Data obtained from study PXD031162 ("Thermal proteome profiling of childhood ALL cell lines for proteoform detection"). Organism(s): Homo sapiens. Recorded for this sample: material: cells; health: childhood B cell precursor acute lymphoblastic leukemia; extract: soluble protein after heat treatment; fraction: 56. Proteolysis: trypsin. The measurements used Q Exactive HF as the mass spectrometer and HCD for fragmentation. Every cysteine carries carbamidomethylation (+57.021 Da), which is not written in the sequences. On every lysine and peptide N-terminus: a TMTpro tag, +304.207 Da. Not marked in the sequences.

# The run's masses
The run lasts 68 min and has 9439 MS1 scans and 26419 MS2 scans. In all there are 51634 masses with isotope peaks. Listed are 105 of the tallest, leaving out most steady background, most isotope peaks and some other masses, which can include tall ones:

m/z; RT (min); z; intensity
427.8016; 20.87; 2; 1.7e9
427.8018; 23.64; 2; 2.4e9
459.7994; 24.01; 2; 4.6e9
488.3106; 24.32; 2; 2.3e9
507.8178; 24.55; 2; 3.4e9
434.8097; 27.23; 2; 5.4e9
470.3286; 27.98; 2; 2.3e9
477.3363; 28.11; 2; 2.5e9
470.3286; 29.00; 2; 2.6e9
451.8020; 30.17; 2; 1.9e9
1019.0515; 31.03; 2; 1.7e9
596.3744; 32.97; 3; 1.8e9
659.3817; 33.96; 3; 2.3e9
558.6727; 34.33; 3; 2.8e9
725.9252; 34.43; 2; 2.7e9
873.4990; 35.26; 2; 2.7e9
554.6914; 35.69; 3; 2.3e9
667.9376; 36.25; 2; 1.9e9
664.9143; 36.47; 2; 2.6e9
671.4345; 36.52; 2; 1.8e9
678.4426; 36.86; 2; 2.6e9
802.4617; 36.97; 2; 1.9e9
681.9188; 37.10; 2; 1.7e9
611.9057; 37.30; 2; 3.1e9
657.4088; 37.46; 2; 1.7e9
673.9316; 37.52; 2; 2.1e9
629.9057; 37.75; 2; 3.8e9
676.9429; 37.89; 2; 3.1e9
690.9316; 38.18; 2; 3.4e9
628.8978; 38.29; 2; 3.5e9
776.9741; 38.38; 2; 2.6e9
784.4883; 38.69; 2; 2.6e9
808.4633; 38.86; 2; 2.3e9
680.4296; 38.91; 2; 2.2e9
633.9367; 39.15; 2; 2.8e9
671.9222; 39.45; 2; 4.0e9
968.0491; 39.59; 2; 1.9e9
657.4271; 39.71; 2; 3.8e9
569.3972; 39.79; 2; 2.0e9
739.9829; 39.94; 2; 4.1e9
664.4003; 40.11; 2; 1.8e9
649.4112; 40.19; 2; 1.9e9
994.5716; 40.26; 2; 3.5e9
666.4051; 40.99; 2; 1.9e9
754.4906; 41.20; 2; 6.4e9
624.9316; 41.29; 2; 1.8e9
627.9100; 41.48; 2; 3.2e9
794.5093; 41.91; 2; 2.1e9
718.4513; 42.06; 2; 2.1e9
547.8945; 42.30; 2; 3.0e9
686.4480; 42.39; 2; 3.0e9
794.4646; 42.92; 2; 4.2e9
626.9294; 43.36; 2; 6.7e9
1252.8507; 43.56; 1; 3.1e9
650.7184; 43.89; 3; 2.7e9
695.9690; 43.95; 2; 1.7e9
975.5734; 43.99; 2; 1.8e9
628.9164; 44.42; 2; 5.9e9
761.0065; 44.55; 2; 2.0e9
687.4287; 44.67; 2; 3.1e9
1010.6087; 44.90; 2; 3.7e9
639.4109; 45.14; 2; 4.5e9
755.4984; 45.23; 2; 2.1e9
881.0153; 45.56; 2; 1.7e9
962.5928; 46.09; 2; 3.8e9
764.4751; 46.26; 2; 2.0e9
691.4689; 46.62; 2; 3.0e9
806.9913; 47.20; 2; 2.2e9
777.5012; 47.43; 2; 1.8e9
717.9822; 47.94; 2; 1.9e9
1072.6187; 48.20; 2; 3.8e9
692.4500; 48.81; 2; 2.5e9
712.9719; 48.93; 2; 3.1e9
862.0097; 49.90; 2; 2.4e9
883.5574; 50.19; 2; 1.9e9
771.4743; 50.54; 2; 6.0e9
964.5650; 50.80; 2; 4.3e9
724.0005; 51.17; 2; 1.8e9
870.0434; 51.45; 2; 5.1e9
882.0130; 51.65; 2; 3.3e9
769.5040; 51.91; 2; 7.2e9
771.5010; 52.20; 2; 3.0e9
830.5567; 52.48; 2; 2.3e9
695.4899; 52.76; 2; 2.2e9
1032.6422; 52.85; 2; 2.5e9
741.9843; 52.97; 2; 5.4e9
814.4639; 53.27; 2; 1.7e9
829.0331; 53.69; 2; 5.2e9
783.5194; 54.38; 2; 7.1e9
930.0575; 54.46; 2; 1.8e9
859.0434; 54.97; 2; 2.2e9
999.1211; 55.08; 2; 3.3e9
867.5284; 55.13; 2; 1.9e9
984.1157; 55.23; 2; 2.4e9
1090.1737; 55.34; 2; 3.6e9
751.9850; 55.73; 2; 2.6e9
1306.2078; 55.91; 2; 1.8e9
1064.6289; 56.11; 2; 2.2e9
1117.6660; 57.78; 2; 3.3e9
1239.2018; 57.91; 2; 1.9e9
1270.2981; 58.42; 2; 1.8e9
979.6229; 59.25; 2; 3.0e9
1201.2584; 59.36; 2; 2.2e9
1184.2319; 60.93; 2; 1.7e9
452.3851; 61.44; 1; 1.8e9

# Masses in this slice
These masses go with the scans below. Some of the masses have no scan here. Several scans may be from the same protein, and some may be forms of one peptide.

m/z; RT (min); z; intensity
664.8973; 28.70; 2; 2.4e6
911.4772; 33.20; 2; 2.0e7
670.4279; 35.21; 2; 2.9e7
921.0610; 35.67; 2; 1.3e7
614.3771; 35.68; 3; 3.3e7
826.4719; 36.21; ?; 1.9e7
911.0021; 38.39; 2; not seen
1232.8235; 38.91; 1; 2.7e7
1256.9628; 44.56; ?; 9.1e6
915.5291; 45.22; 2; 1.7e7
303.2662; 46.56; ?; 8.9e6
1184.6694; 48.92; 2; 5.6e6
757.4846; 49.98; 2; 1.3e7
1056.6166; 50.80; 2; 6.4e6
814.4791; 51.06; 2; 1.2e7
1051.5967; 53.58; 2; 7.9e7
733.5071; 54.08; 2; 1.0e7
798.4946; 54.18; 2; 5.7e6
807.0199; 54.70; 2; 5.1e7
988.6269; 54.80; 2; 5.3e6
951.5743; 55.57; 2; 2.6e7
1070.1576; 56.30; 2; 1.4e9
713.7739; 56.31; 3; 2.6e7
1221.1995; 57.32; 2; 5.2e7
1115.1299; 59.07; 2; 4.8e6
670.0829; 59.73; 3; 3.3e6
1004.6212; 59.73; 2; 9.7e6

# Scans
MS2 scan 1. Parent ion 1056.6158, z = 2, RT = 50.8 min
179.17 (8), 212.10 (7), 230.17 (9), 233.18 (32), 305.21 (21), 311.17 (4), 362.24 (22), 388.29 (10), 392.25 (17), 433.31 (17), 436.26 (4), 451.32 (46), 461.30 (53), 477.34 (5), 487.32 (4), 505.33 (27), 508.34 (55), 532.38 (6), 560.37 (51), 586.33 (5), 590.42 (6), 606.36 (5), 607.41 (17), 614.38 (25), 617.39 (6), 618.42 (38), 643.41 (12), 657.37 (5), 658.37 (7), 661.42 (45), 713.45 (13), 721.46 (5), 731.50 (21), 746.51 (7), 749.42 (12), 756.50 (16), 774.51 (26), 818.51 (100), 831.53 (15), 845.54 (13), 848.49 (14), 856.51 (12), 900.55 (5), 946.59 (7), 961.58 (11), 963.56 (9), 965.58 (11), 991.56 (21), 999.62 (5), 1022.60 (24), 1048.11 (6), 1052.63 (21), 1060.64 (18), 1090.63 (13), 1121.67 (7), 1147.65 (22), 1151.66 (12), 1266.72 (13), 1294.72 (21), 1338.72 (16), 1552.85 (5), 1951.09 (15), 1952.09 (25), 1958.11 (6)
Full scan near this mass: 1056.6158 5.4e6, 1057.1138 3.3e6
Rank 1: GVVTIGCVGFPNVGK
Certainty: confident, 99%
From: Guanine nucleotide-binding protein-like 1 (GNL1, P36915)
Peak identities: int PN (212.10), intact tag (305.21), int PNV (311.17), b(1) (362.24), a(2) (433.31), y(1) (451.32), b(2) (461.30), y(2) (508.34), a(3) (532.38), b(3) (560.37), y(3) (607.41), b(4)-H2O (643.41), b(4) (661.42), y(4) (721.46), a(5) (746.51), b(5)-H2O (756.50), b(5) (774.51), y(5) (818.51), b(6) (831.53), a(7) (963.56), y(6) (965.58), b(7) (991.56), y(7) (1022.60), b(8) (1090.63), y(8) (1121.67), b(9) (1147.65), a(10) (1266.72), b(10) (1294.72), y(10) (1338.72), y(12) (1552.85)

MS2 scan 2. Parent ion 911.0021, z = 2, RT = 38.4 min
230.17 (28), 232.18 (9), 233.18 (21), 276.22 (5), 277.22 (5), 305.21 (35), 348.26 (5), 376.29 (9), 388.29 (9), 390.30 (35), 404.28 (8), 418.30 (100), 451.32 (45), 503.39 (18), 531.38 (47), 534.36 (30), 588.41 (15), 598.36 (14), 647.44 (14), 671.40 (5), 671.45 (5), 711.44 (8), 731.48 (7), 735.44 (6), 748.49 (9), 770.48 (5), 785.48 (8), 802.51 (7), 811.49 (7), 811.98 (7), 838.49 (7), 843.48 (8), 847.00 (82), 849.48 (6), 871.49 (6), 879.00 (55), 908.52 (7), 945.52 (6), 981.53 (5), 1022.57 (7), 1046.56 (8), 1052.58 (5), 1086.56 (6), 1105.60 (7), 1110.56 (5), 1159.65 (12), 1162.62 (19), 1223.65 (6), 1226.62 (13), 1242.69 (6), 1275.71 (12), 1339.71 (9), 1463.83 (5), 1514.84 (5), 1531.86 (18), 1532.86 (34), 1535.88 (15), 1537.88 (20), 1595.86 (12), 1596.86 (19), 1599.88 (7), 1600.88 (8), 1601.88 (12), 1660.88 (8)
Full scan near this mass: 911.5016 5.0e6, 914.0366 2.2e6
Rank 1: LIGM[Oxidation]NCTLM[Oxidation]K
Certainty: confident, 99%
From: Ribonucleoside-diphosphate reductase subunit M2 (RRM2, P31350)
Peak identities: intact tag (305.21), a(1) (390.30), b(1) (418.30), y(1) (451.32), a(2) (503.39), b(2) (531.38), y(2)-CH4SO (534.36), b(3) (588.41), y(2) (598.36), y(3)-CH4SO (647.44), y(3) (711.44), b(4) (735.44), y(4)-CH4SO (748.49), b(5)-CH4SO (785.48), b(5) (849.48), p-CH4SO²⁺ (879.00), y(5)-CH4SO (908.52), b(6)-CH4SO (945.52), y(6)-CH4SO (1022.57), b(7)-CH4SO (1046.56), y(6) (1086.56), b(7) (1110.56), b(8)-CH4SO (1159.65), b(8) (1223.65), y(8)-CH4SO (1226.62), y(9)-CH4SO (1339.71)
Probable second peptide in the scan: VTQSNFAVGYK, 2+, precursor 911.52. Ions: y(3) (671.40), y(4) (770.48), b(6) (981.53), b(7) (1052.58)

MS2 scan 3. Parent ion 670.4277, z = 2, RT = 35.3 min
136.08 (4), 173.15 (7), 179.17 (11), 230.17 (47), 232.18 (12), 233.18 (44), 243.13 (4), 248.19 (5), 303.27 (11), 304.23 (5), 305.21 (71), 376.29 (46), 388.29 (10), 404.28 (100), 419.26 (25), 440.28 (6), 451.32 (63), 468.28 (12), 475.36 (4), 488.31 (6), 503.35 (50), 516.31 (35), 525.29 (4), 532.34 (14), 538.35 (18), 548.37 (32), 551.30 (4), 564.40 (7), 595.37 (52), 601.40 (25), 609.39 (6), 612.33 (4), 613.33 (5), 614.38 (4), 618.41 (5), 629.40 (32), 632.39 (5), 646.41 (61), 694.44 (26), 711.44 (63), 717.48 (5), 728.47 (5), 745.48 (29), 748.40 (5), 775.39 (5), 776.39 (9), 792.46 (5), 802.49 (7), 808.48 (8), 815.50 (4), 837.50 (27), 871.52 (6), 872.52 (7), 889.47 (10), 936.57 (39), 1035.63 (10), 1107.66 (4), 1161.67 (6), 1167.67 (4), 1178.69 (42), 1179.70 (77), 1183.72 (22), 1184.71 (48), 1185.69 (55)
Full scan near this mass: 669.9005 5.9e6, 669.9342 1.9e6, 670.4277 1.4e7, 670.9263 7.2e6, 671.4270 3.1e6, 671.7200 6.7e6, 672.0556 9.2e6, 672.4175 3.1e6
Rank 1: VVE[Methyl]VGSK
Certainty: probable, 90%
From: Pyruvate kinase PKM (PKM, P14618)
Peak identities: int VE[Methyl] (243.13), intact tag (305.21), a(1) (376.29), b(1) (404.28), y(5)²⁺ (419.26), y(1) (451.32), a(2) (475.36), b(2) (503.35), y(2) (538.35), y(3) (595.37), a(3) (618.41), b(3) (646.41), y(4) (694.44), a(4) (717.48), b(4) (745.48), b(5) (802.49), y(5) (837.50), b(6)-H2O (871.52), y(6) (936.57)

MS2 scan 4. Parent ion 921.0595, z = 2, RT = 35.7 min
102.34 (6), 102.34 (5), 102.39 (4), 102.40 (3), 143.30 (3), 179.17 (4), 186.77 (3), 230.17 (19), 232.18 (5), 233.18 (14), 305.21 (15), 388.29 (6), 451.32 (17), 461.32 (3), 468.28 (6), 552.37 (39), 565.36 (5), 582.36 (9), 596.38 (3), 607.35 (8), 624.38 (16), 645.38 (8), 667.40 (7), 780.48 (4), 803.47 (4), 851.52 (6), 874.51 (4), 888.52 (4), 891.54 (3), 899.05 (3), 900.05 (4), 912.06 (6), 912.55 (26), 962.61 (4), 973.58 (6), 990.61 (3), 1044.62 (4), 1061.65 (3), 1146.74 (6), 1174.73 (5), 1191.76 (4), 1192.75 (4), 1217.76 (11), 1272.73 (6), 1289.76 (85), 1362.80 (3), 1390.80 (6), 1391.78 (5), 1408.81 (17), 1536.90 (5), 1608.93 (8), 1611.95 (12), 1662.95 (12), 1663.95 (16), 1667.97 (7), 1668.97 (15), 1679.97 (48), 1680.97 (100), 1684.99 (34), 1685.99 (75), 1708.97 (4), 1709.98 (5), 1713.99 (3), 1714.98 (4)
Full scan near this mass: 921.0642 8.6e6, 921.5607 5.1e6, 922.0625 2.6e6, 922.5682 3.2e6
Rank 1: YRPVAVALDTK
Certainty: confident, 99%
From: Pyruvate kinase PKM (PKM, P14618)
Peak identities: intact tag (305.21), y(1) (451.32), b(1) (468.28), y(2) (552.37), a(2) (596.38), b(2)-NH3 (607.35), b(2) (624.38), b(9)²⁺ (645.38), y(3) (667.40), y(4) (780.48), b(4)-NH3 (803.47), y(5) (851.52), b(5)-NH3 (874.51), b(5) (891.54), p-H2O²⁺ (912.06), p-NH3²⁺ (912.55), a(6) (962.61), b(6)-NH3 (973.58), b(6) (990.61), b(7)-NH3 (1044.62), b(7) (1061.65), a(8) (1146.74), b(8) (1174.73), b(9)-NH3 (1272.73), b(9) (1289.76), a(10) (1362.80), b(10) (1390.80)

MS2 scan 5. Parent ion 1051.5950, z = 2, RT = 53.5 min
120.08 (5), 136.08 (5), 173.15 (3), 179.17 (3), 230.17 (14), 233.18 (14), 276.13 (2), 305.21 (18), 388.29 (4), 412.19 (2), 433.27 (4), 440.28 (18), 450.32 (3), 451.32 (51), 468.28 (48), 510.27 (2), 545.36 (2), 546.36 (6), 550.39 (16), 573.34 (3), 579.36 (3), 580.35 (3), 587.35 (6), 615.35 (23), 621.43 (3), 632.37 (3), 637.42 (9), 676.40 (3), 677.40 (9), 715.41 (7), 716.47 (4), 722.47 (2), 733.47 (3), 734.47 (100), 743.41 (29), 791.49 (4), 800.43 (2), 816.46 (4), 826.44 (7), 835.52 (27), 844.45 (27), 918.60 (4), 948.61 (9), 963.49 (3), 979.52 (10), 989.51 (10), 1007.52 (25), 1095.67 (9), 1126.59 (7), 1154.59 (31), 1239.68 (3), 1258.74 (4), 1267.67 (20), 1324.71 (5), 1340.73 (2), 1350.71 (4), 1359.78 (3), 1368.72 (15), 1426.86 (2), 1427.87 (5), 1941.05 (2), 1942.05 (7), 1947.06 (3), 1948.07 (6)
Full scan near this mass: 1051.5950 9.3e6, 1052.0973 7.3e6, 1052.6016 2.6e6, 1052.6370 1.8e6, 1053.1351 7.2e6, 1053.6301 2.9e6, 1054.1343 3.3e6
Rank 1: YFQTYFLTPSVK
Certainty: confident, 99%
From: Guanine nucleotide-binding protein-like 1 (GNL1, P36915)
Peak identities: imm F (120.08), imm Y (136.08), int FQ (276.13), intact tag (305.21), int TYF (412.19), a(1) (440.28), y(1) (451.32), b(1) (468.28), y(2) (550.39), a(2) (587.35), b(2) (615.35), y(3) (637.42), a(3) (715.41), y(4)-H2O (716.47), y(4) (734.47), b(3) (743.41), a(4) (816.46), b(4)-H2O (826.44), y(5) (835.52), b(4) (844.45), y(6) (948.61), a(5) (979.52), b(5)-H2O (989.51), b(5) (1007.52), y(7) (1095.67), a(6) (1126.59), b(6) (1154.59), a(7) (1239.68), y(8) (1258.74), b(7) (1267.67), a(8) (1340.73), b(8)-H2O (1350.71), y(9) (1359.78), b(8) (1368.72)

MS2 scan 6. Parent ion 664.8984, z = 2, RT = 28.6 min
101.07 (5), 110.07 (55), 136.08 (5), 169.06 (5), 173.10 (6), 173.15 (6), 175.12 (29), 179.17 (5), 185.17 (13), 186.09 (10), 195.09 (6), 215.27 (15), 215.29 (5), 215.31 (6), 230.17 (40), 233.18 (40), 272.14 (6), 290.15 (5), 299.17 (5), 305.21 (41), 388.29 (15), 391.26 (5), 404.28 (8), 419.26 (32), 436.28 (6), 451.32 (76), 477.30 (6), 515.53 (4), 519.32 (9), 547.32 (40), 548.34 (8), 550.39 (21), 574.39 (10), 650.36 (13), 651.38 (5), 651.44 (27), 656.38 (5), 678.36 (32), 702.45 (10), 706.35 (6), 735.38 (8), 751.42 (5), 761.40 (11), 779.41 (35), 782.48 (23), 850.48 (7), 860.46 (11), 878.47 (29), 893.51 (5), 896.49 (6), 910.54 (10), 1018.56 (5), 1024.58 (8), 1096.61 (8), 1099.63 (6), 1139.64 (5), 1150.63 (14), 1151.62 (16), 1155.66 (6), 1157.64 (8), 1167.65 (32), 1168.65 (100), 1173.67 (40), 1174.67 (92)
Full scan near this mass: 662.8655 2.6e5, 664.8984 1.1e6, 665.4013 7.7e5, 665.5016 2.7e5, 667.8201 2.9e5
Rank 1: NAGMTVK
Certainty: probable, 95%
From: Dedicator of cytokinesis protein 9 (DOCK9, Q9BZ29)
Peak identities: intact tag (305.21), a(1) (391.26), b(1) (419.26), y(1) (451.32), a(3) (519.32), b(3) (547.32), y(2) (550.39), a(4) (650.36), y(3) (651.44), p-NH3²⁺ (656.38), b(4) (678.36), a(5) (751.42), b(5)-H2O (761.40), b(5) (779.41), y(4) (782.48), a(6) (850.48), b(6)-H2O (860.46), b(6) (878.47), y(6)-NH3 (893.51), y(6) (910.54)

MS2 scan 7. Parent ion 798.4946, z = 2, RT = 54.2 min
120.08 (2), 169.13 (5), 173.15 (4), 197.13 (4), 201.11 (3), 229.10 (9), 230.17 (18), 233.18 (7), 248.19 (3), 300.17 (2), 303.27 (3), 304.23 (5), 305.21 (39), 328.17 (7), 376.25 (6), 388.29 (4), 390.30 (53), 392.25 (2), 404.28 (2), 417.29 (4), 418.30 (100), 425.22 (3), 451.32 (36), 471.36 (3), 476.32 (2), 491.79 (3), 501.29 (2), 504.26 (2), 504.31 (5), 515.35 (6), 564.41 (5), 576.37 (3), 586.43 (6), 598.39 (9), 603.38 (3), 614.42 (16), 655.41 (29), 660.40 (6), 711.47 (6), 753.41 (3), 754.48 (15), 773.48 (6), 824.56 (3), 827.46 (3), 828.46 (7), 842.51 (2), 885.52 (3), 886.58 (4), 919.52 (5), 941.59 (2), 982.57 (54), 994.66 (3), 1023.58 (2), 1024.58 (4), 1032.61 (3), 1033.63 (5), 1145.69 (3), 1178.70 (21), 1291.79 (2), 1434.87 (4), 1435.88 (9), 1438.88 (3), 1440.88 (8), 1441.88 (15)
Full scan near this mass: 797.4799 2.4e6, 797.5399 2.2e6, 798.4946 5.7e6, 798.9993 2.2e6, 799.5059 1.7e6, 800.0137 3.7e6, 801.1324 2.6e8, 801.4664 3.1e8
Rank 1: IPVPMVGFK
Certainty: confident, 99%
From: Nucleoporin p54 (NUP54, Q7Z3B4)
Peak identities: imm F (120.08), int PV-CO (169.13), int PV (197.13), int PM-CO (201.11), int PM (229.10), intact tag (305.21), int VPM (328.17), a(1) (390.30), b(1) (418.30), int PVPM (425.22), y(1) (451.32), y(6)²⁺ (491.79), b(2) (515.35), a(3) (586.43), y(2) (598.39), b(3) (614.42), y(3) (655.41), b(4) (711.47), y(4) (754.48), b(5) (842.51), y(5) (885.52), b(6) (941.59), y(6) (982.57), y(8) (1178.70)

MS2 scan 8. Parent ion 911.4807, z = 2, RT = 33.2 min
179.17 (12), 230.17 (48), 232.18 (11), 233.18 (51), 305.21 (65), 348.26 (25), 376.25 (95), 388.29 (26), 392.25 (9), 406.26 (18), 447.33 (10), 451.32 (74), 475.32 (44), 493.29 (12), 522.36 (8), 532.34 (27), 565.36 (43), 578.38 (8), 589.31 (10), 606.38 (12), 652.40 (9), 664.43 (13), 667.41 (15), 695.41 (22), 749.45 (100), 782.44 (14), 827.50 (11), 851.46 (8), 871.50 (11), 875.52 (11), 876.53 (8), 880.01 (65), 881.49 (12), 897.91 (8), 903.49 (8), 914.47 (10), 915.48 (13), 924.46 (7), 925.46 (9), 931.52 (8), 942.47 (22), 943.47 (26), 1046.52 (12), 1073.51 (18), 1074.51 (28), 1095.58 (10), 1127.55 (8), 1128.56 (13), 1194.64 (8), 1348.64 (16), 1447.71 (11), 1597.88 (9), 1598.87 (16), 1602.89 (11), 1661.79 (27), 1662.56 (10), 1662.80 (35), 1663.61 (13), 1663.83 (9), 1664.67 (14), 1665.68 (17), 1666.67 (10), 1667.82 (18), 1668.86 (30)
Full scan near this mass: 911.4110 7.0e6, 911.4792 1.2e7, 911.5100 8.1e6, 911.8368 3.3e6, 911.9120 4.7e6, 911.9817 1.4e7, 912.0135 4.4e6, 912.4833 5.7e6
Rank 1: AVGYSCMPSNK
Certainty: confident, 99%
From: Nucleoporin p54 (NUP54, Q7Z3B4)
Peak identities: intact tag (305.21), a(1) (348.26), b(1) (376.25), a(2) (447.33), y(1) (451.32), b(2) (475.32), b(3) (532.34), y(2) (565.36), y(3) (652.40), a(4) (667.41), b(4) (695.41), y(4) (749.45), b(5) (782.44), a(6) (914.47), b(6)-H2O (924.46), b(6) (942.47), b(6) iso1 (943.47), b(7) (1073.51), y(7) (1127.55)

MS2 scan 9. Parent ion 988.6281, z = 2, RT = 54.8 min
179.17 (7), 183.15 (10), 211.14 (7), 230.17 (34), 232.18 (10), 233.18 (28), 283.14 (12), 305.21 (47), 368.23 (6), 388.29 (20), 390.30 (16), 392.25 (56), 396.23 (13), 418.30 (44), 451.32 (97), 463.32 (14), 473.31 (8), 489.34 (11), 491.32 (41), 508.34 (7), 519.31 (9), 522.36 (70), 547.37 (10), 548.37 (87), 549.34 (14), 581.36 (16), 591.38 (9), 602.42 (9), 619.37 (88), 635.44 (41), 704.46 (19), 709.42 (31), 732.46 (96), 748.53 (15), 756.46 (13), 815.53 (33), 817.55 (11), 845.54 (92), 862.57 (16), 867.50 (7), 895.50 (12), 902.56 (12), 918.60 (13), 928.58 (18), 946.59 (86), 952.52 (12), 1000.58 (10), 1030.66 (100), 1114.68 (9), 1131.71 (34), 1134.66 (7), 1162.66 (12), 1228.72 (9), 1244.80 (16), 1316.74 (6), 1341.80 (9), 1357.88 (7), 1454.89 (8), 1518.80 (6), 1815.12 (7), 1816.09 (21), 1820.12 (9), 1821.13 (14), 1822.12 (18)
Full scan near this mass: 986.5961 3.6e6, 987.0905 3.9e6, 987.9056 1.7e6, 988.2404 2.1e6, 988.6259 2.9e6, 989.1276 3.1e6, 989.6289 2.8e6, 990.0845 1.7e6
Rank 1: SVQLLTPANLLAK
Certainty: confident, 99%
From: RuvB-like 1 (RUVBL1, Q9Y265)
Peak identities: int PAN (283.14), intact tag (305.21), b(1) (392.25), int PANL (396.23), y(1) (451.32), a(2) (463.32), b(2)-H2O (473.31), b(2) (491.32), y(2) (522.36), a(3) (591.38), b(3) (619.37), y(3) (635.44), a(4) (704.46), b(4) (732.46), y(4) (748.53), a(5) (817.55), b(5) (845.54), y(5) (862.57), a(6) (918.60), b(6)-H2O (928.58), b(6) (946.59), y(7) (1030.66), b(8) (1114.68), y(8) (1131.71), b(9) (1228.72), y(9) (1244.80), b(10) (1341.80), y(10) (1357.88), b(11) (1454.89)

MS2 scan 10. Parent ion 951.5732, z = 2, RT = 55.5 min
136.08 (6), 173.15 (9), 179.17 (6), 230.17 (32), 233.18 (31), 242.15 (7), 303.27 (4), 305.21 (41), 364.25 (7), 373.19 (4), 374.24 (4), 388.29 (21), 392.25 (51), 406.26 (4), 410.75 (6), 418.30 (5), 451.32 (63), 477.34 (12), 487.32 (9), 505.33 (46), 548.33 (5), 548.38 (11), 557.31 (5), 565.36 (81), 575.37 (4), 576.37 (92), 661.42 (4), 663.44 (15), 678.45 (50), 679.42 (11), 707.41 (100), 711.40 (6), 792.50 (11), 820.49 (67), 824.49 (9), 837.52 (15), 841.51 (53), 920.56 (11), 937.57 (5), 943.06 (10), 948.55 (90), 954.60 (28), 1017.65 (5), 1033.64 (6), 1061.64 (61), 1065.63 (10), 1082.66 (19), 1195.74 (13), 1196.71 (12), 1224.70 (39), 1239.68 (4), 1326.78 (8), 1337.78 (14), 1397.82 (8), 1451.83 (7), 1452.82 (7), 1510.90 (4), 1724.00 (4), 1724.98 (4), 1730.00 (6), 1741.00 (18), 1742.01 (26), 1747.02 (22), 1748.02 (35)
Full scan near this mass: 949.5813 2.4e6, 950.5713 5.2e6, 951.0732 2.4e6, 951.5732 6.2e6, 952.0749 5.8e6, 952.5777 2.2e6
Rank 1: SLAMLQLYINK
Certainty: confident, 99%
From: Glomulin (GLMN, Q92990)
Peak identities: imm Y (136.08), int LQ (242.15), intact tag (305.21), a(1) (364.25), int MLQ (373.19), b(1) (392.25), y(1) (451.32), a(2) (477.34), b(2)-H2O (487.32), b(2) (505.33), a(3) (548.38), y(2) (565.36), b(3) (576.37), y(3)-NH3 (661.42), y(3) (678.45), a(4) (679.42), b(4) (707.41), a(5) (792.50), b(5) (820.49), y(4)-NH3 (824.49), y(4) (841.51), a(6) (920.56), y(5)-NH3 (937.57), p-NH3²⁺ (943.06), b(6) (948.55), y(5) (954.60), a(7) (1033.64), b(7) (1061.64), y(6)-NH3 (1065.63), y(6) (1082.66), y(7) (1195.74), b(8) (1224.70), y(8) (1326.78), b(9) (1337.78), y(9) (1397.82), b(10) (1451.83), b(10) iso1 (1452.82), y(10) (1510.90)

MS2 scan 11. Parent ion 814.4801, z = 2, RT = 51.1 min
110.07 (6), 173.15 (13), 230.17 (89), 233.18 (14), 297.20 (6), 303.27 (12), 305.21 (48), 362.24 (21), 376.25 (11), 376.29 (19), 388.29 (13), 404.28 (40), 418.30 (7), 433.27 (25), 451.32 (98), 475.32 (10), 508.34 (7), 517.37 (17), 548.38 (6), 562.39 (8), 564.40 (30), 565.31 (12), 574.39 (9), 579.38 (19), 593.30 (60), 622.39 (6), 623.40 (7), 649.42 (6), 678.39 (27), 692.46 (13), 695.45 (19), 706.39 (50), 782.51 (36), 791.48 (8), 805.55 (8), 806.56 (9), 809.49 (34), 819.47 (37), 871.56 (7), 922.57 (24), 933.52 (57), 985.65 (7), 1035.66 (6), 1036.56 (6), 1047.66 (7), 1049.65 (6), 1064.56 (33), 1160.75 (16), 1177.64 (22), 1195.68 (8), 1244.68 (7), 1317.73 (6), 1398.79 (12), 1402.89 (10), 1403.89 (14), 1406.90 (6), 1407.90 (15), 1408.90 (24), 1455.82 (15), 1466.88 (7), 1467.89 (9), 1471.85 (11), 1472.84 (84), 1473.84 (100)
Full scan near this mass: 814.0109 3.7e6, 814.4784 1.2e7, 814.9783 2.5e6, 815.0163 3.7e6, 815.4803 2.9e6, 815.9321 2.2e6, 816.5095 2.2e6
Rank 1: GACILNMLK
Certainty: confident, 99%
From: Endoplasmic reticulum aminopeptidase 2 (ERAP2, Q6P179)
Peak identities: intact tag (305.21), b(1) (362.24), b(2) (433.27), y(1) (451.32), y(2) (564.40), a(3) (565.31), b(3) (593.30), a(4) (678.39), y(3) (695.45), b(4) (706.39), y(4)-H2O (791.48), y(4) (809.49), b(5) (819.47), y(5) (922.57), b(6) (933.52), y(6) (1035.66), a(7) (1036.56), b(7) (1064.56), b(8) (1177.64), y(7) (1195.68)

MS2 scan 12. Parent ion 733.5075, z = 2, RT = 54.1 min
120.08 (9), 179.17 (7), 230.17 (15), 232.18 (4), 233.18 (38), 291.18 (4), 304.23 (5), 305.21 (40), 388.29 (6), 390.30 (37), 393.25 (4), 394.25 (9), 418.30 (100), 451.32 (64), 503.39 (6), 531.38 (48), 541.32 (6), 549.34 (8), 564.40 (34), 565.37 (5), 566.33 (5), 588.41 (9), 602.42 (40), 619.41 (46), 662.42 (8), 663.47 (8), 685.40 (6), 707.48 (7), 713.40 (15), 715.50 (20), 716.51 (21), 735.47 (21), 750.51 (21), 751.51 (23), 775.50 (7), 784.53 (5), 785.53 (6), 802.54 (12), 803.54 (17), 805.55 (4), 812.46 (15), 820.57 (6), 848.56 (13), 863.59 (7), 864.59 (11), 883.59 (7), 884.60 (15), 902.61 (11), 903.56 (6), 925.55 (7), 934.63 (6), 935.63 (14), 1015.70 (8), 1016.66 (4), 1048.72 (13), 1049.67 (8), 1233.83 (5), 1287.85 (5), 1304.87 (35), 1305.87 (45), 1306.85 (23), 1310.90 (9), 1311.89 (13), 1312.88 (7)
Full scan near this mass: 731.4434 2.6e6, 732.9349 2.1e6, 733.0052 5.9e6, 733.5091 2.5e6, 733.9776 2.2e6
Rank 1: LIAISVLK as its M+1 isotope
Certainty: confident, 99%
From: Dedicator of cytokinesis protein 9 (DOCK9, Q9BZ29)
Peak identities: intact tag (305.21), a(1) (390.30), b(1) (418.30), y(1) (451.32), a(2) (503.39), b(2) (531.38), y(2) (564.40), b(3) (602.42), y(3) (663.47), b(4) (715.50), b(4) iso1 (716.51), y(4) (750.51), y(4) iso1 (751.51), b(5)-H2O (784.53), b(5)-H2O iso1 (785.53), b(5) (802.54), b(5) iso1 (803.54), y(5) (863.59), y(5) iso1 (864.59), b(6)-H2O (883.59), b(6)-H2O iso1 (884.60), y(6) (934.63), y(6) iso1 (935.63)

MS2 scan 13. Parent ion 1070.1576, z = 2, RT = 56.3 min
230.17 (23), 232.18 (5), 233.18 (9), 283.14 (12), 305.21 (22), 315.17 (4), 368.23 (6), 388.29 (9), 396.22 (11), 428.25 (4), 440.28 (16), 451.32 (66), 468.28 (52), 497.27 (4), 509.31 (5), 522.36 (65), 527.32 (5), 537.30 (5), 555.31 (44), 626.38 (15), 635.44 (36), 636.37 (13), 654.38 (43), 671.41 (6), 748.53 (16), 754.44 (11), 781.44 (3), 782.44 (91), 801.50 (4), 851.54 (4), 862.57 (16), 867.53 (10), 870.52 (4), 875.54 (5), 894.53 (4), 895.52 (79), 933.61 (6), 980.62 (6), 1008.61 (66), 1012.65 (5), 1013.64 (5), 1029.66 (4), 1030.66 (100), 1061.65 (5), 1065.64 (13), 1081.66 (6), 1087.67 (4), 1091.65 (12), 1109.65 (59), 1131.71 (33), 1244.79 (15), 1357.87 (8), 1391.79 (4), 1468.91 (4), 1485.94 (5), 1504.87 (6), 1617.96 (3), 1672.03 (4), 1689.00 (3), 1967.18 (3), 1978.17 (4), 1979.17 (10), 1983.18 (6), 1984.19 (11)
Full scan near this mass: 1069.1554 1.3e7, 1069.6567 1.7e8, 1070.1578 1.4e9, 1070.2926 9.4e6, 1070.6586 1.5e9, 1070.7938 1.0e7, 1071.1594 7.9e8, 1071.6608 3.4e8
Against scan 9, the neutral mass is about 163.06 Da heavier. The peaks in common include scan 9's y(2), y(3), y(4), y(5), y(7), y(8), y(9) and y(10). Shifted by that mass: scan 9's b(1) to 555.31 (b(2) here), b(2) to 654.38 (b(3) here), b(3) to 782.44 (b(4) here), b(4) to 895.52 (b(5) here), b(5) to 1008.61 (b(6) here).
Rank 1: YSVQLLTPANLLAK
Certainty: confident, 99%
From: RuvB-like 1 (RUVBL1, Q9Y265)
Peak identities: int PAN (283.14), intact tag (305.21), int SVQ (315.17), int PANL (396.22), int SVQL (428.25), a(1) (440.28), y(1) (451.32), b(1) (468.28), int PANLL (509.31), y(2) (522.36), a(2) (527.32), b(2)-H2O (537.30), b(2) (555.31), a(3) (626.38), y(3) (635.44), b(3)-H2O (636.37), b(3) (654.38), y(4) (748.53), a(4) (754.44), b(4) (782.44), y(5) (862.57), a(5) (867.53), b(5) (895.52), y(6) (933.61), a(6) (980.62), b(6) (1008.61), y(7)-NH3 (1013.64), y(7) (1030.66), p-NH3²⁺ (1061.65), a(7) (1081.66), b(7)-H2O (1091.65), b(7) (1109.65), y(8) (1131.71), y(9) (1244.79), y(10) (1357.87), b(10) (1391.79), y(11)-NH3 (1468.91), y(11) (1485.94), b(11) (1504.87), b(12) (1617.96), y(13) (1672.03), b(13) (1689.00)

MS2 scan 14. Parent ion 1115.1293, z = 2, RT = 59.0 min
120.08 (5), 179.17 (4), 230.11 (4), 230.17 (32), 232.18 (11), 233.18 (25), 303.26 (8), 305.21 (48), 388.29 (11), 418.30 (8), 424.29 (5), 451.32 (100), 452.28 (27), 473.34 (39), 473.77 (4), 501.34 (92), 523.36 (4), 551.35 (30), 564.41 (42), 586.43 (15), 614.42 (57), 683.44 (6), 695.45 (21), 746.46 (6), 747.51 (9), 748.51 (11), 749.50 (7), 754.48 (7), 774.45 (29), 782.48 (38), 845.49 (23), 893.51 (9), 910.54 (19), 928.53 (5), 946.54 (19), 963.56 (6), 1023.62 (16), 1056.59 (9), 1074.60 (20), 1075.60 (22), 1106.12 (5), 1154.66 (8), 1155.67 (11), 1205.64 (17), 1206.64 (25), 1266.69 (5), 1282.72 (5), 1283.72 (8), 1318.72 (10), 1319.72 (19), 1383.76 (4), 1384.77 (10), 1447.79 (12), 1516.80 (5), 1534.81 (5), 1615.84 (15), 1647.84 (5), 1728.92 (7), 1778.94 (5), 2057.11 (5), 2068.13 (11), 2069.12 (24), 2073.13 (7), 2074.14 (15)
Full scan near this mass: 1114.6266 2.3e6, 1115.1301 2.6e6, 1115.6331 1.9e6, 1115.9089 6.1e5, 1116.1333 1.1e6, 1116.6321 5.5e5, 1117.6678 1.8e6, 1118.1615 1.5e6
Rank 1: PVICATQMLESMIK
Certainty: probable, 90%
From: Pyruvate kinase PKM (PKM, P14618)
Peak identities: int TQ (230.11), intact tag (305.21), y(1) (451.32), a(2) (473.34), b(2) (501.34), y(2) (564.41), a(3) (586.43), b(3) (614.42), y(3) (695.45), a(4) (746.46), b(4) (774.45), y(4) (782.48), b(5) (845.49), y(5)-H2O (893.51), b(6)-H2O (928.53), b(6) (946.54), b(7)-H2O (1056.59), b(7) (1074.60), b(7) iso1 (1075.60), p-H2O²⁺ (1106.12), b(8) (1205.64), y(8)-NH3 (1266.69), y(8) (1283.72), b(9) (1318.72), b(11)-H2O (1516.80), b(11) (1534.81), b(12)-H2O (1647.84), y(12) (1728.92), b(13) (1778.94)

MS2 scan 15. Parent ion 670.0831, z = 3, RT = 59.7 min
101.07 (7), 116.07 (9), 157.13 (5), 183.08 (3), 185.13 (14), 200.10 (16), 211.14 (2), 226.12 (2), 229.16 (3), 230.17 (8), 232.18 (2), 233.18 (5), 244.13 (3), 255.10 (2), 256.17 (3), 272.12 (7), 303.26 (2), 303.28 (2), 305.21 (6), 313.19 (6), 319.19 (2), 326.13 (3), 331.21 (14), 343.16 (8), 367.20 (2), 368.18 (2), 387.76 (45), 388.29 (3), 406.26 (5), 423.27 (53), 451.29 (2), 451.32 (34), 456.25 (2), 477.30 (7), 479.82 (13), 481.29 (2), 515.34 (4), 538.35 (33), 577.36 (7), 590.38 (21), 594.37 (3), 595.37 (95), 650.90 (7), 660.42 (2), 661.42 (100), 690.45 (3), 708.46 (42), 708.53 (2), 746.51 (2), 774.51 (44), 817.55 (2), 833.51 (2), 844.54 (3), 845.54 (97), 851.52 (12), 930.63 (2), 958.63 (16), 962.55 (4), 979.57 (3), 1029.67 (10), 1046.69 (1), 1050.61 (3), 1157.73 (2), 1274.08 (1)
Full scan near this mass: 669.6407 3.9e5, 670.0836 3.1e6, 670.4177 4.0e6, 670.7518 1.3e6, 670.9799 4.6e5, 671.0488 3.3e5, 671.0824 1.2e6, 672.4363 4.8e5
Rank 1: TALALAIAQE[Methyl]LGSK
Certainty: probable, 90%
From: RuvB-like 1 (RUVBL1, Q9Y265)
Peak identities: imm Q (101.07), int AL-CO (157.13), int AL (185.13), int AQ (200.10), int QE[Methyl]-CO (244.13), int ALA (256.17), int QE[Methyl] (272.12), intact tag (305.21), int IAQ (313.19), int AQE[Methyl] (343.16), b(1) (406.26), y(1) (451.32), int IAQE[Methyl] (456.25), b(2) (477.30), y(6)-H2O²⁺ (481.29), y(2) (538.35), y(3)-H2O (577.36), b(3) (590.38), y(3) (595.37), b(4) (661.42), y(4)-H2O (690.45), y(4) (708.46), a(5) (746.51), b(5) (774.51), a(6) (817.55), y(5)-H2O (833.51), b(6) (845.54), y(5) (851.52), a(7) (930.63), b(7) (958.63), y(6)-NH3 (962.55), y(6) (979.57), b(8) (1029.67), y(7) (1050.61), b(9) (1157.73)

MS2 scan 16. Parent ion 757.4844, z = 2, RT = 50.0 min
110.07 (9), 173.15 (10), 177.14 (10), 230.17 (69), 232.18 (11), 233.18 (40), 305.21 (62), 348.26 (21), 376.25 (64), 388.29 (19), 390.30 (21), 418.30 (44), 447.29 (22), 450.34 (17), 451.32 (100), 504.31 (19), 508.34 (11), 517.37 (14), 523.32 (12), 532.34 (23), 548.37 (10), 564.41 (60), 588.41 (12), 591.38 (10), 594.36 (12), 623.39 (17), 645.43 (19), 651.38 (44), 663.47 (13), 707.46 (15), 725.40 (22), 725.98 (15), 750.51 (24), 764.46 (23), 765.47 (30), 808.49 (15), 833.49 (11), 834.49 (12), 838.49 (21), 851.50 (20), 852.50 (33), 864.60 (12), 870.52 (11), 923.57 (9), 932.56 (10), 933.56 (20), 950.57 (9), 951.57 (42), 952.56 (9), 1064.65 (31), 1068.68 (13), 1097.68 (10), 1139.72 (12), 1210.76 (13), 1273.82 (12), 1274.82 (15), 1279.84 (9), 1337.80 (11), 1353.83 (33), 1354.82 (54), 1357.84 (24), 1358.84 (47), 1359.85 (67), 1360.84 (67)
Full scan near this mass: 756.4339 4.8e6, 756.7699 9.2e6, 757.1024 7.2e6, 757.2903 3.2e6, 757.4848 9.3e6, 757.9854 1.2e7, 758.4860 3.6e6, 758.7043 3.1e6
Rank 1: AAGFISVLK
Certainty: confident, 99%
From: Solute carrier family 2, facilitated glucose transporter member 5 (SLC2A5, P22732)
Peak identities: intact tag (305.21), a(1) (348.26), b(1) (376.25), b(2) (447.29), y(1) (451.32), b(3) (504.31), y(2) (564.41), a(4) (623.39), b(4) (651.38), y(3) (663.47), y(4) (750.51), b(5) (764.46), b(6)-H2O (833.49), b(6)-H2O iso1 (834.49), b(6) (851.50), b(7)-H2O (932.56), b(7) (950.57)

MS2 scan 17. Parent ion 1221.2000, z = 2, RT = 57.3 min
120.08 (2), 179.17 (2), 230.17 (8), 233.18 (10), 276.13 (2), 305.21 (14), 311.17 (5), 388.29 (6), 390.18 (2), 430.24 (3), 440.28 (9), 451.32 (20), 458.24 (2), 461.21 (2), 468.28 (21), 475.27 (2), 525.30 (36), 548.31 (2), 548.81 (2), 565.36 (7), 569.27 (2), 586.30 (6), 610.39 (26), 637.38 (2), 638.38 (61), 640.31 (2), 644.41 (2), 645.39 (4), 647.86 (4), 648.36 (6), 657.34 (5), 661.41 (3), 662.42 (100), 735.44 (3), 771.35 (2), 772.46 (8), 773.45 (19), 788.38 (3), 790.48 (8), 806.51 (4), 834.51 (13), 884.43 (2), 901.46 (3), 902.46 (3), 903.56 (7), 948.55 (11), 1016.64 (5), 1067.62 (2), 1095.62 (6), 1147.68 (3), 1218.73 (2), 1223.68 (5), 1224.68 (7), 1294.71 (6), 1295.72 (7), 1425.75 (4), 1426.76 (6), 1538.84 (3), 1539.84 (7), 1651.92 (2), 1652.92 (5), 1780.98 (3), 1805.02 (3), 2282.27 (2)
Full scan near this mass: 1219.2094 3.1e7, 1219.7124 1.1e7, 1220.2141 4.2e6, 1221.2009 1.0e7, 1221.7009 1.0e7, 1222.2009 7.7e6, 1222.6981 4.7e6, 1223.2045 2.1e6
Rank 1: YGLPVNFQAMLLQPNK
Certainty: confident, 99%
From: V-type proton ATPase subunit C 1 (ATP6V1C1, P21283)
Peak identities: imm F (120.08), int FQ (276.13), intact tag (305.21), int PVN (311.17), int NFQ (390.18), a(1) (440.28), y(1) (451.32), int PVNF (458.24), int NFQA (461.21), b(1) (468.28), b(2) (525.30), y(2) (565.36), int PVNFQ (586.30), a(3) (610.39), b(3) (638.38), y(3)-H2O (644.41), y(3)-NH3 (645.39), int PVNFQA (657.34), y(3) (662.42), b(4) (735.44), y(4)-H2O (772.46), y(4)-NH3 (773.45), y(4) (790.48), a(5) (806.51), b(5) (834.51), y(5) (903.56), b(6) (948.55), y(6) (1016.64), a(7) (1067.62), b(7) (1095.62), y(7) (1147.68), y(8) (1218.73), b(8) (1223.68), b(8) iso1 (1224.68), b(9) (1294.71), b(9) iso1 (1295.72), b(10) (1425.75), b(10) iso1 (1426.76), b(11) (1538.84), b(12) (1651.92)

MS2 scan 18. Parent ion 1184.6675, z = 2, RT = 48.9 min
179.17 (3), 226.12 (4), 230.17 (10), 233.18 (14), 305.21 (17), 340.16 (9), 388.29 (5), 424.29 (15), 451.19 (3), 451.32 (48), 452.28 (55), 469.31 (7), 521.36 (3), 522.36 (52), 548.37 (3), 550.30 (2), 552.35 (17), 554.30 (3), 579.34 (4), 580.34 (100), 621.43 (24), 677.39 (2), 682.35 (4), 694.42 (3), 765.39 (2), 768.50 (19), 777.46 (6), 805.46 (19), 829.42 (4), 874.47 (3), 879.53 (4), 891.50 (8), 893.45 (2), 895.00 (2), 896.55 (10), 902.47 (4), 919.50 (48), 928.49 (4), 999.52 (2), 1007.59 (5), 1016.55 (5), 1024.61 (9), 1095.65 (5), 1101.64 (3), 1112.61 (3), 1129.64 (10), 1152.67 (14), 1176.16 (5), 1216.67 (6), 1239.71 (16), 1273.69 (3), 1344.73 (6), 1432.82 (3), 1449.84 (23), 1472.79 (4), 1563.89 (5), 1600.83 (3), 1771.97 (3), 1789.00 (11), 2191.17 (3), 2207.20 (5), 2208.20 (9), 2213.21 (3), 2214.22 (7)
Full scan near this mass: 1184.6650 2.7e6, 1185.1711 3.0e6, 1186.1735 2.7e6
Rank 1: FQPQNPLSGAQQFVAK
Certainty: confident, 99%
From: Transcriptional adapter 1 (TADA1, Q96BN2)
Peak identities: int QP (226.12), intact tag (305.21), int PQN (340.16), a(1) (424.29), y(1) (451.32), b(1) (452.28), y(2) (522.36), int PQNPL (550.30), a(2) (552.35), int PLSGAQ (554.30), b(2) (580.34), y(3) (621.43), b(3) (677.39), y(4) (768.50), a(4) (777.46), b(4) (805.46), y(5)-NH3 (879.53), a(5) (891.50), y(14)²⁺ (895.00), y(5) (896.55), b(5)-NH3 (902.47), b(5) (919.50), b(6)-NH3 (999.52), y(6)-NH3 (1007.59), b(6) (1016.55), y(6) (1024.61), y(7) (1095.65), a(7) (1101.64), b(7)-NH3 (1112.61), b(7) (1129.64), y(8) (1152.67), p-NH3²⁺ (1176.16), b(8) (1216.67), y(9) (1239.71), b(9) (1273.69), b(10) (1344.73), y(11)-NH3 (1432.82), y(11) (1449.84), b(11) (1472.79), y(12) (1563.89), b(12) (1600.83), y(14)-NH3 (1771.97), y(14) (1789.00)

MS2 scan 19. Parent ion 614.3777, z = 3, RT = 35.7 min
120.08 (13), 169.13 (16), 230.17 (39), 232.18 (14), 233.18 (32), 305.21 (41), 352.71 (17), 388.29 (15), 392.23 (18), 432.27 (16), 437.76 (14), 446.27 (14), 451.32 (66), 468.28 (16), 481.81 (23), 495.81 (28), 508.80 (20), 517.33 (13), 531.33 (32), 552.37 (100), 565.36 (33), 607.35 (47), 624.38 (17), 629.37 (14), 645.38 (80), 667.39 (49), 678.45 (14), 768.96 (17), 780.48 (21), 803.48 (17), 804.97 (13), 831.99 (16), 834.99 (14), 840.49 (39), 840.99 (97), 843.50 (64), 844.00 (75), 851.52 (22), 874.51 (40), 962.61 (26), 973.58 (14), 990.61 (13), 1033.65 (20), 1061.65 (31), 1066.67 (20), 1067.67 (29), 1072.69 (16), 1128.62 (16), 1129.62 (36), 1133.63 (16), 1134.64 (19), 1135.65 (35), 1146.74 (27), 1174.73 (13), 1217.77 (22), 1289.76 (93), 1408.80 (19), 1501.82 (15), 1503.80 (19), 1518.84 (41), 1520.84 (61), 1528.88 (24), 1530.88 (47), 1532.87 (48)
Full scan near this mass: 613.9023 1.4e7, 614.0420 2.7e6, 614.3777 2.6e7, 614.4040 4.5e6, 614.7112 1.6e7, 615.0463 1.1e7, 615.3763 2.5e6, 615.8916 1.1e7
The same neutral mass as scan 4, at another charge and at about the same time. The peaks in common include that scan's b(8), b(9), b(9)²⁺, y(1), y(2), y(3), y(4) and y(5).
Rank 1: YRPVAVALDTK
Certainty: confident, 99%
From: Pyruvate kinase PKM (PKM, P14618)
Peak identities: intact tag (305.21), b(3)-NH3²⁺ (352.71), b(5)-NH3²⁺ (437.76), b(5)²⁺ (446.27), y(1) (451.32), b(1) (468.28), b(6)²⁺ (495.81), b(7)²⁺ (531.33), y(2) (552.37), b(2)-NH3 (607.35), b(2) (624.38), b(9)²⁺ (645.38), y(3) (667.39), y(4) (780.48), b(4)-NH3 (803.48), y(5) (851.52), b(5)-NH3 (874.51), a(6) (962.61), b(6)-NH3 (973.58), b(6) (990.61), a(7) (1033.65), b(7) (1061.65), a(8) (1146.74), b(8) (1174.73), b(9) (1289.76)

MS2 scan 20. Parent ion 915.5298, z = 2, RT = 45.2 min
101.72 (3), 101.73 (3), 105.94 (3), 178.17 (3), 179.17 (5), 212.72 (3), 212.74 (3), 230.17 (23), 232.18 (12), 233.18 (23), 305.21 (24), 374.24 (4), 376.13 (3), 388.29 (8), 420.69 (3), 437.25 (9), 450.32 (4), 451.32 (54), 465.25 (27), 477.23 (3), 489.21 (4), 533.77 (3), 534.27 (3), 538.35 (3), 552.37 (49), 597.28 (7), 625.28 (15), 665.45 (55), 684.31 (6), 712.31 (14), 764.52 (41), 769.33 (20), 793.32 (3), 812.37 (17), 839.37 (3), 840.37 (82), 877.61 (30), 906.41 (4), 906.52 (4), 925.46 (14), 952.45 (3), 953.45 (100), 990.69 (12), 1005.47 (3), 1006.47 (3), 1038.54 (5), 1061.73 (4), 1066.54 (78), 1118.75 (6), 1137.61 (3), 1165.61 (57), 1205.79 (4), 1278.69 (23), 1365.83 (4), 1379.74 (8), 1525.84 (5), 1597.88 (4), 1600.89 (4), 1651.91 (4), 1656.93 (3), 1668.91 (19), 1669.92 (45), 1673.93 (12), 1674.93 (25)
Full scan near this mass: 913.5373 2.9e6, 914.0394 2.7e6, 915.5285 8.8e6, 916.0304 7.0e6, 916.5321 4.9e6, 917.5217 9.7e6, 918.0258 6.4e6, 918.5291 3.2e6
Rank 1: CCSGAIIVLTK
Certainty: confident, 99%
From: Pyruvate kinase PKM (PKM, P14618)
Peak identities: intact tag (305.21), int CSGA (376.13), a(1) (437.25), y(1) (451.32), b(1) (465.25), y(2) (552.37), a(2) (597.28), b(2) (625.28), y(3) (665.45), a(3) (684.31), b(3) (712.31), y(4) (764.52), b(4) (769.33), a(5) (812.37), b(5) (840.37), y(5) (877.61), p-H2O²⁺ (906.52), a(6) (925.46), b(6) (953.45), y(6) (990.69), a(7) (1038.54), y(7) (1061.73), b(7) (1066.54), y(8) (1118.75), a(8) (1137.61), b(8) (1165.61), y(9) (1205.79), b(9) (1278.69), b(10) (1379.74)

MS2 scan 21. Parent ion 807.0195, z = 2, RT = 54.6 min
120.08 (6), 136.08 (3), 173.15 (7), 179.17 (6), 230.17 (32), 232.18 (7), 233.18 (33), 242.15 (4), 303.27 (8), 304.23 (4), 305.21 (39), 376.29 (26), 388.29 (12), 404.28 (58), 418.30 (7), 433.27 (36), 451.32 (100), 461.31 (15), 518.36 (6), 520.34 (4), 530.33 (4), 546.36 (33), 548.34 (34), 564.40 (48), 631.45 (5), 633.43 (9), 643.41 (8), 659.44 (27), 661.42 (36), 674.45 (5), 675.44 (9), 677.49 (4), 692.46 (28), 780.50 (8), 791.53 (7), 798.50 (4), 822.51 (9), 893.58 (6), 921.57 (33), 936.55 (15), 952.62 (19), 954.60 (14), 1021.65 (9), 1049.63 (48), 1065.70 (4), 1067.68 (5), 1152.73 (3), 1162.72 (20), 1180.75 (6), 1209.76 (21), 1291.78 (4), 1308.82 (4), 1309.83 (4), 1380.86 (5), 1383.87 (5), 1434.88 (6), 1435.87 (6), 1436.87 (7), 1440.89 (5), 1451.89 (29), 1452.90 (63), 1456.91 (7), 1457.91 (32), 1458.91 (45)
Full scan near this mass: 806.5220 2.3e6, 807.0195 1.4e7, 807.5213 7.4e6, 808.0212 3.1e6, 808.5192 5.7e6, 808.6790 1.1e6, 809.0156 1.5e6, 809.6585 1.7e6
Rank 1: VGSIFLQLK
Certainty: confident, 99%
From: COMM domain-containing protein 7 (COMMD7, Q86VX2)
Peak identities: imm F (120.08), int LQ (242.15), intact tag (305.21), a(1) (376.29), b(1) (404.28), y(1) (451.32), b(2) (461.31), a(3) (520.34), b(3)-H2O (530.33), b(3) (548.34), y(2) (564.40), a(4) (633.43), b(4)-H2O (643.41), b(4) (661.42), y(3)-H2O (674.45), y(3)-NH3 (675.44), y(3) (692.46), p-NH3²⁺ (798.50), a(6) (893.58), b(6) (921.57), y(5) (952.62), b(7) (1049.63), y(6) (1065.70), y(7) (1152.73), b(8) (1162.72), y(8) (1209.76)

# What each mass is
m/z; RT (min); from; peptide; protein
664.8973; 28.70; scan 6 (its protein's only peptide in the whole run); NAGMTVK; DOCK9 (rests on one peptide)
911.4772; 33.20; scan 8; AVGYSCMPSNK; NUP54
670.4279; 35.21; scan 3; VVE[Methyl]VGSK; PKM
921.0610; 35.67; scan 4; YRPVAVALDTK; PKM
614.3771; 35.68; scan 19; YRPVAVALDTK; PKM
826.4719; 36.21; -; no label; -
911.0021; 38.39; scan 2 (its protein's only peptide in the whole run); LIGM[Oxidation]NCTLM[Oxidation]K; RRM2 (rests on one peptide)
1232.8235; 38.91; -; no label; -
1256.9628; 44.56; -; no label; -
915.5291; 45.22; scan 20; CCSGAIIVLTK; PKM
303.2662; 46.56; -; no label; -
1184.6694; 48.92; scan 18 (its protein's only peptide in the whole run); FQPQNPLSGAQQFVAK; TADA1 (rests on one peptide)
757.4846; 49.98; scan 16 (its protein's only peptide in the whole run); AAGFISVLK; SLC2A5 (rests on one peptide)
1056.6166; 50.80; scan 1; GVVTIGCVGFPNVGK; GNL1
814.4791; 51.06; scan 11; GACILNMLK; ERAP2
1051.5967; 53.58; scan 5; YFQTYFLTPSVK; GNL1
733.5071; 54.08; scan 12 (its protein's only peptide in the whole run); LIAISVLK as its M+1 isotope; DOCK9 (rests on one peptide)
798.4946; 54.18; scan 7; IPVPMVGFK; NUP54
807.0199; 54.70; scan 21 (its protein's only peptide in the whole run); VGSIFLQLK; COMMD7 (rests on one peptide)
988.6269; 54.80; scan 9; SVQLLTPANLLAK; RUVBL1
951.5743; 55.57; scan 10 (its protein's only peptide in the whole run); SLAMLQLYINK; GLMN (rests on one peptide)
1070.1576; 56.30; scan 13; YSVQLLTPANLLAK; RUVBL1
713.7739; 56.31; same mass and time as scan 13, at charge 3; YSVQLLTPANLLAK; RUVBL1
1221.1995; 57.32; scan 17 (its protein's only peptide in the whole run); YGLPVNFQAMLLQPNK; ATP6V1C1 (rests on one peptide)
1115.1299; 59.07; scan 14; PVICATQMLESMIK; PKM
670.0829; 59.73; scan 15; TALALAIAQE[Methyl]LGSK; RUVBL1
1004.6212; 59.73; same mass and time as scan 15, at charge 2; TALALAIAQE[Methyl]LGSK; RUVBL1

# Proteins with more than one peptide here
- Scans 1 and 5: 2 peptides of Guanine nucleotide-binding protein-like 1 (GNL1, P36915). These scans cover residues 359-373 and 397-408 of its 607 residues.
- Scans 3, 4, 14, 19 and 20: 4 peptides of Pyruvate kinase PKM (PKM, P14618). These scans cover residues 105-115, 167-173, 323-336 and 423-433 of its 531 residues.
- Scans 6 and 12: 2 peptides of Dedicator of cytokinesis protein 9 (DOCK9, Q9BZ29). These scans cover residues 1134-1141 and 1191-1197 of its 2069 residues.
- Scans 7 and 8: 2 peptides of Nucleoporin p54 (NUP54, Q7Z3B4). These scans cover residues 175-185 and 323-331 of its 507 residues.
- Scans 9, 13 and 15: 3 peptides of RuvB-like 1 (RUVBL1, Q9Y265). These scans cover residues 77-90 and 405-418 of its 456 residues.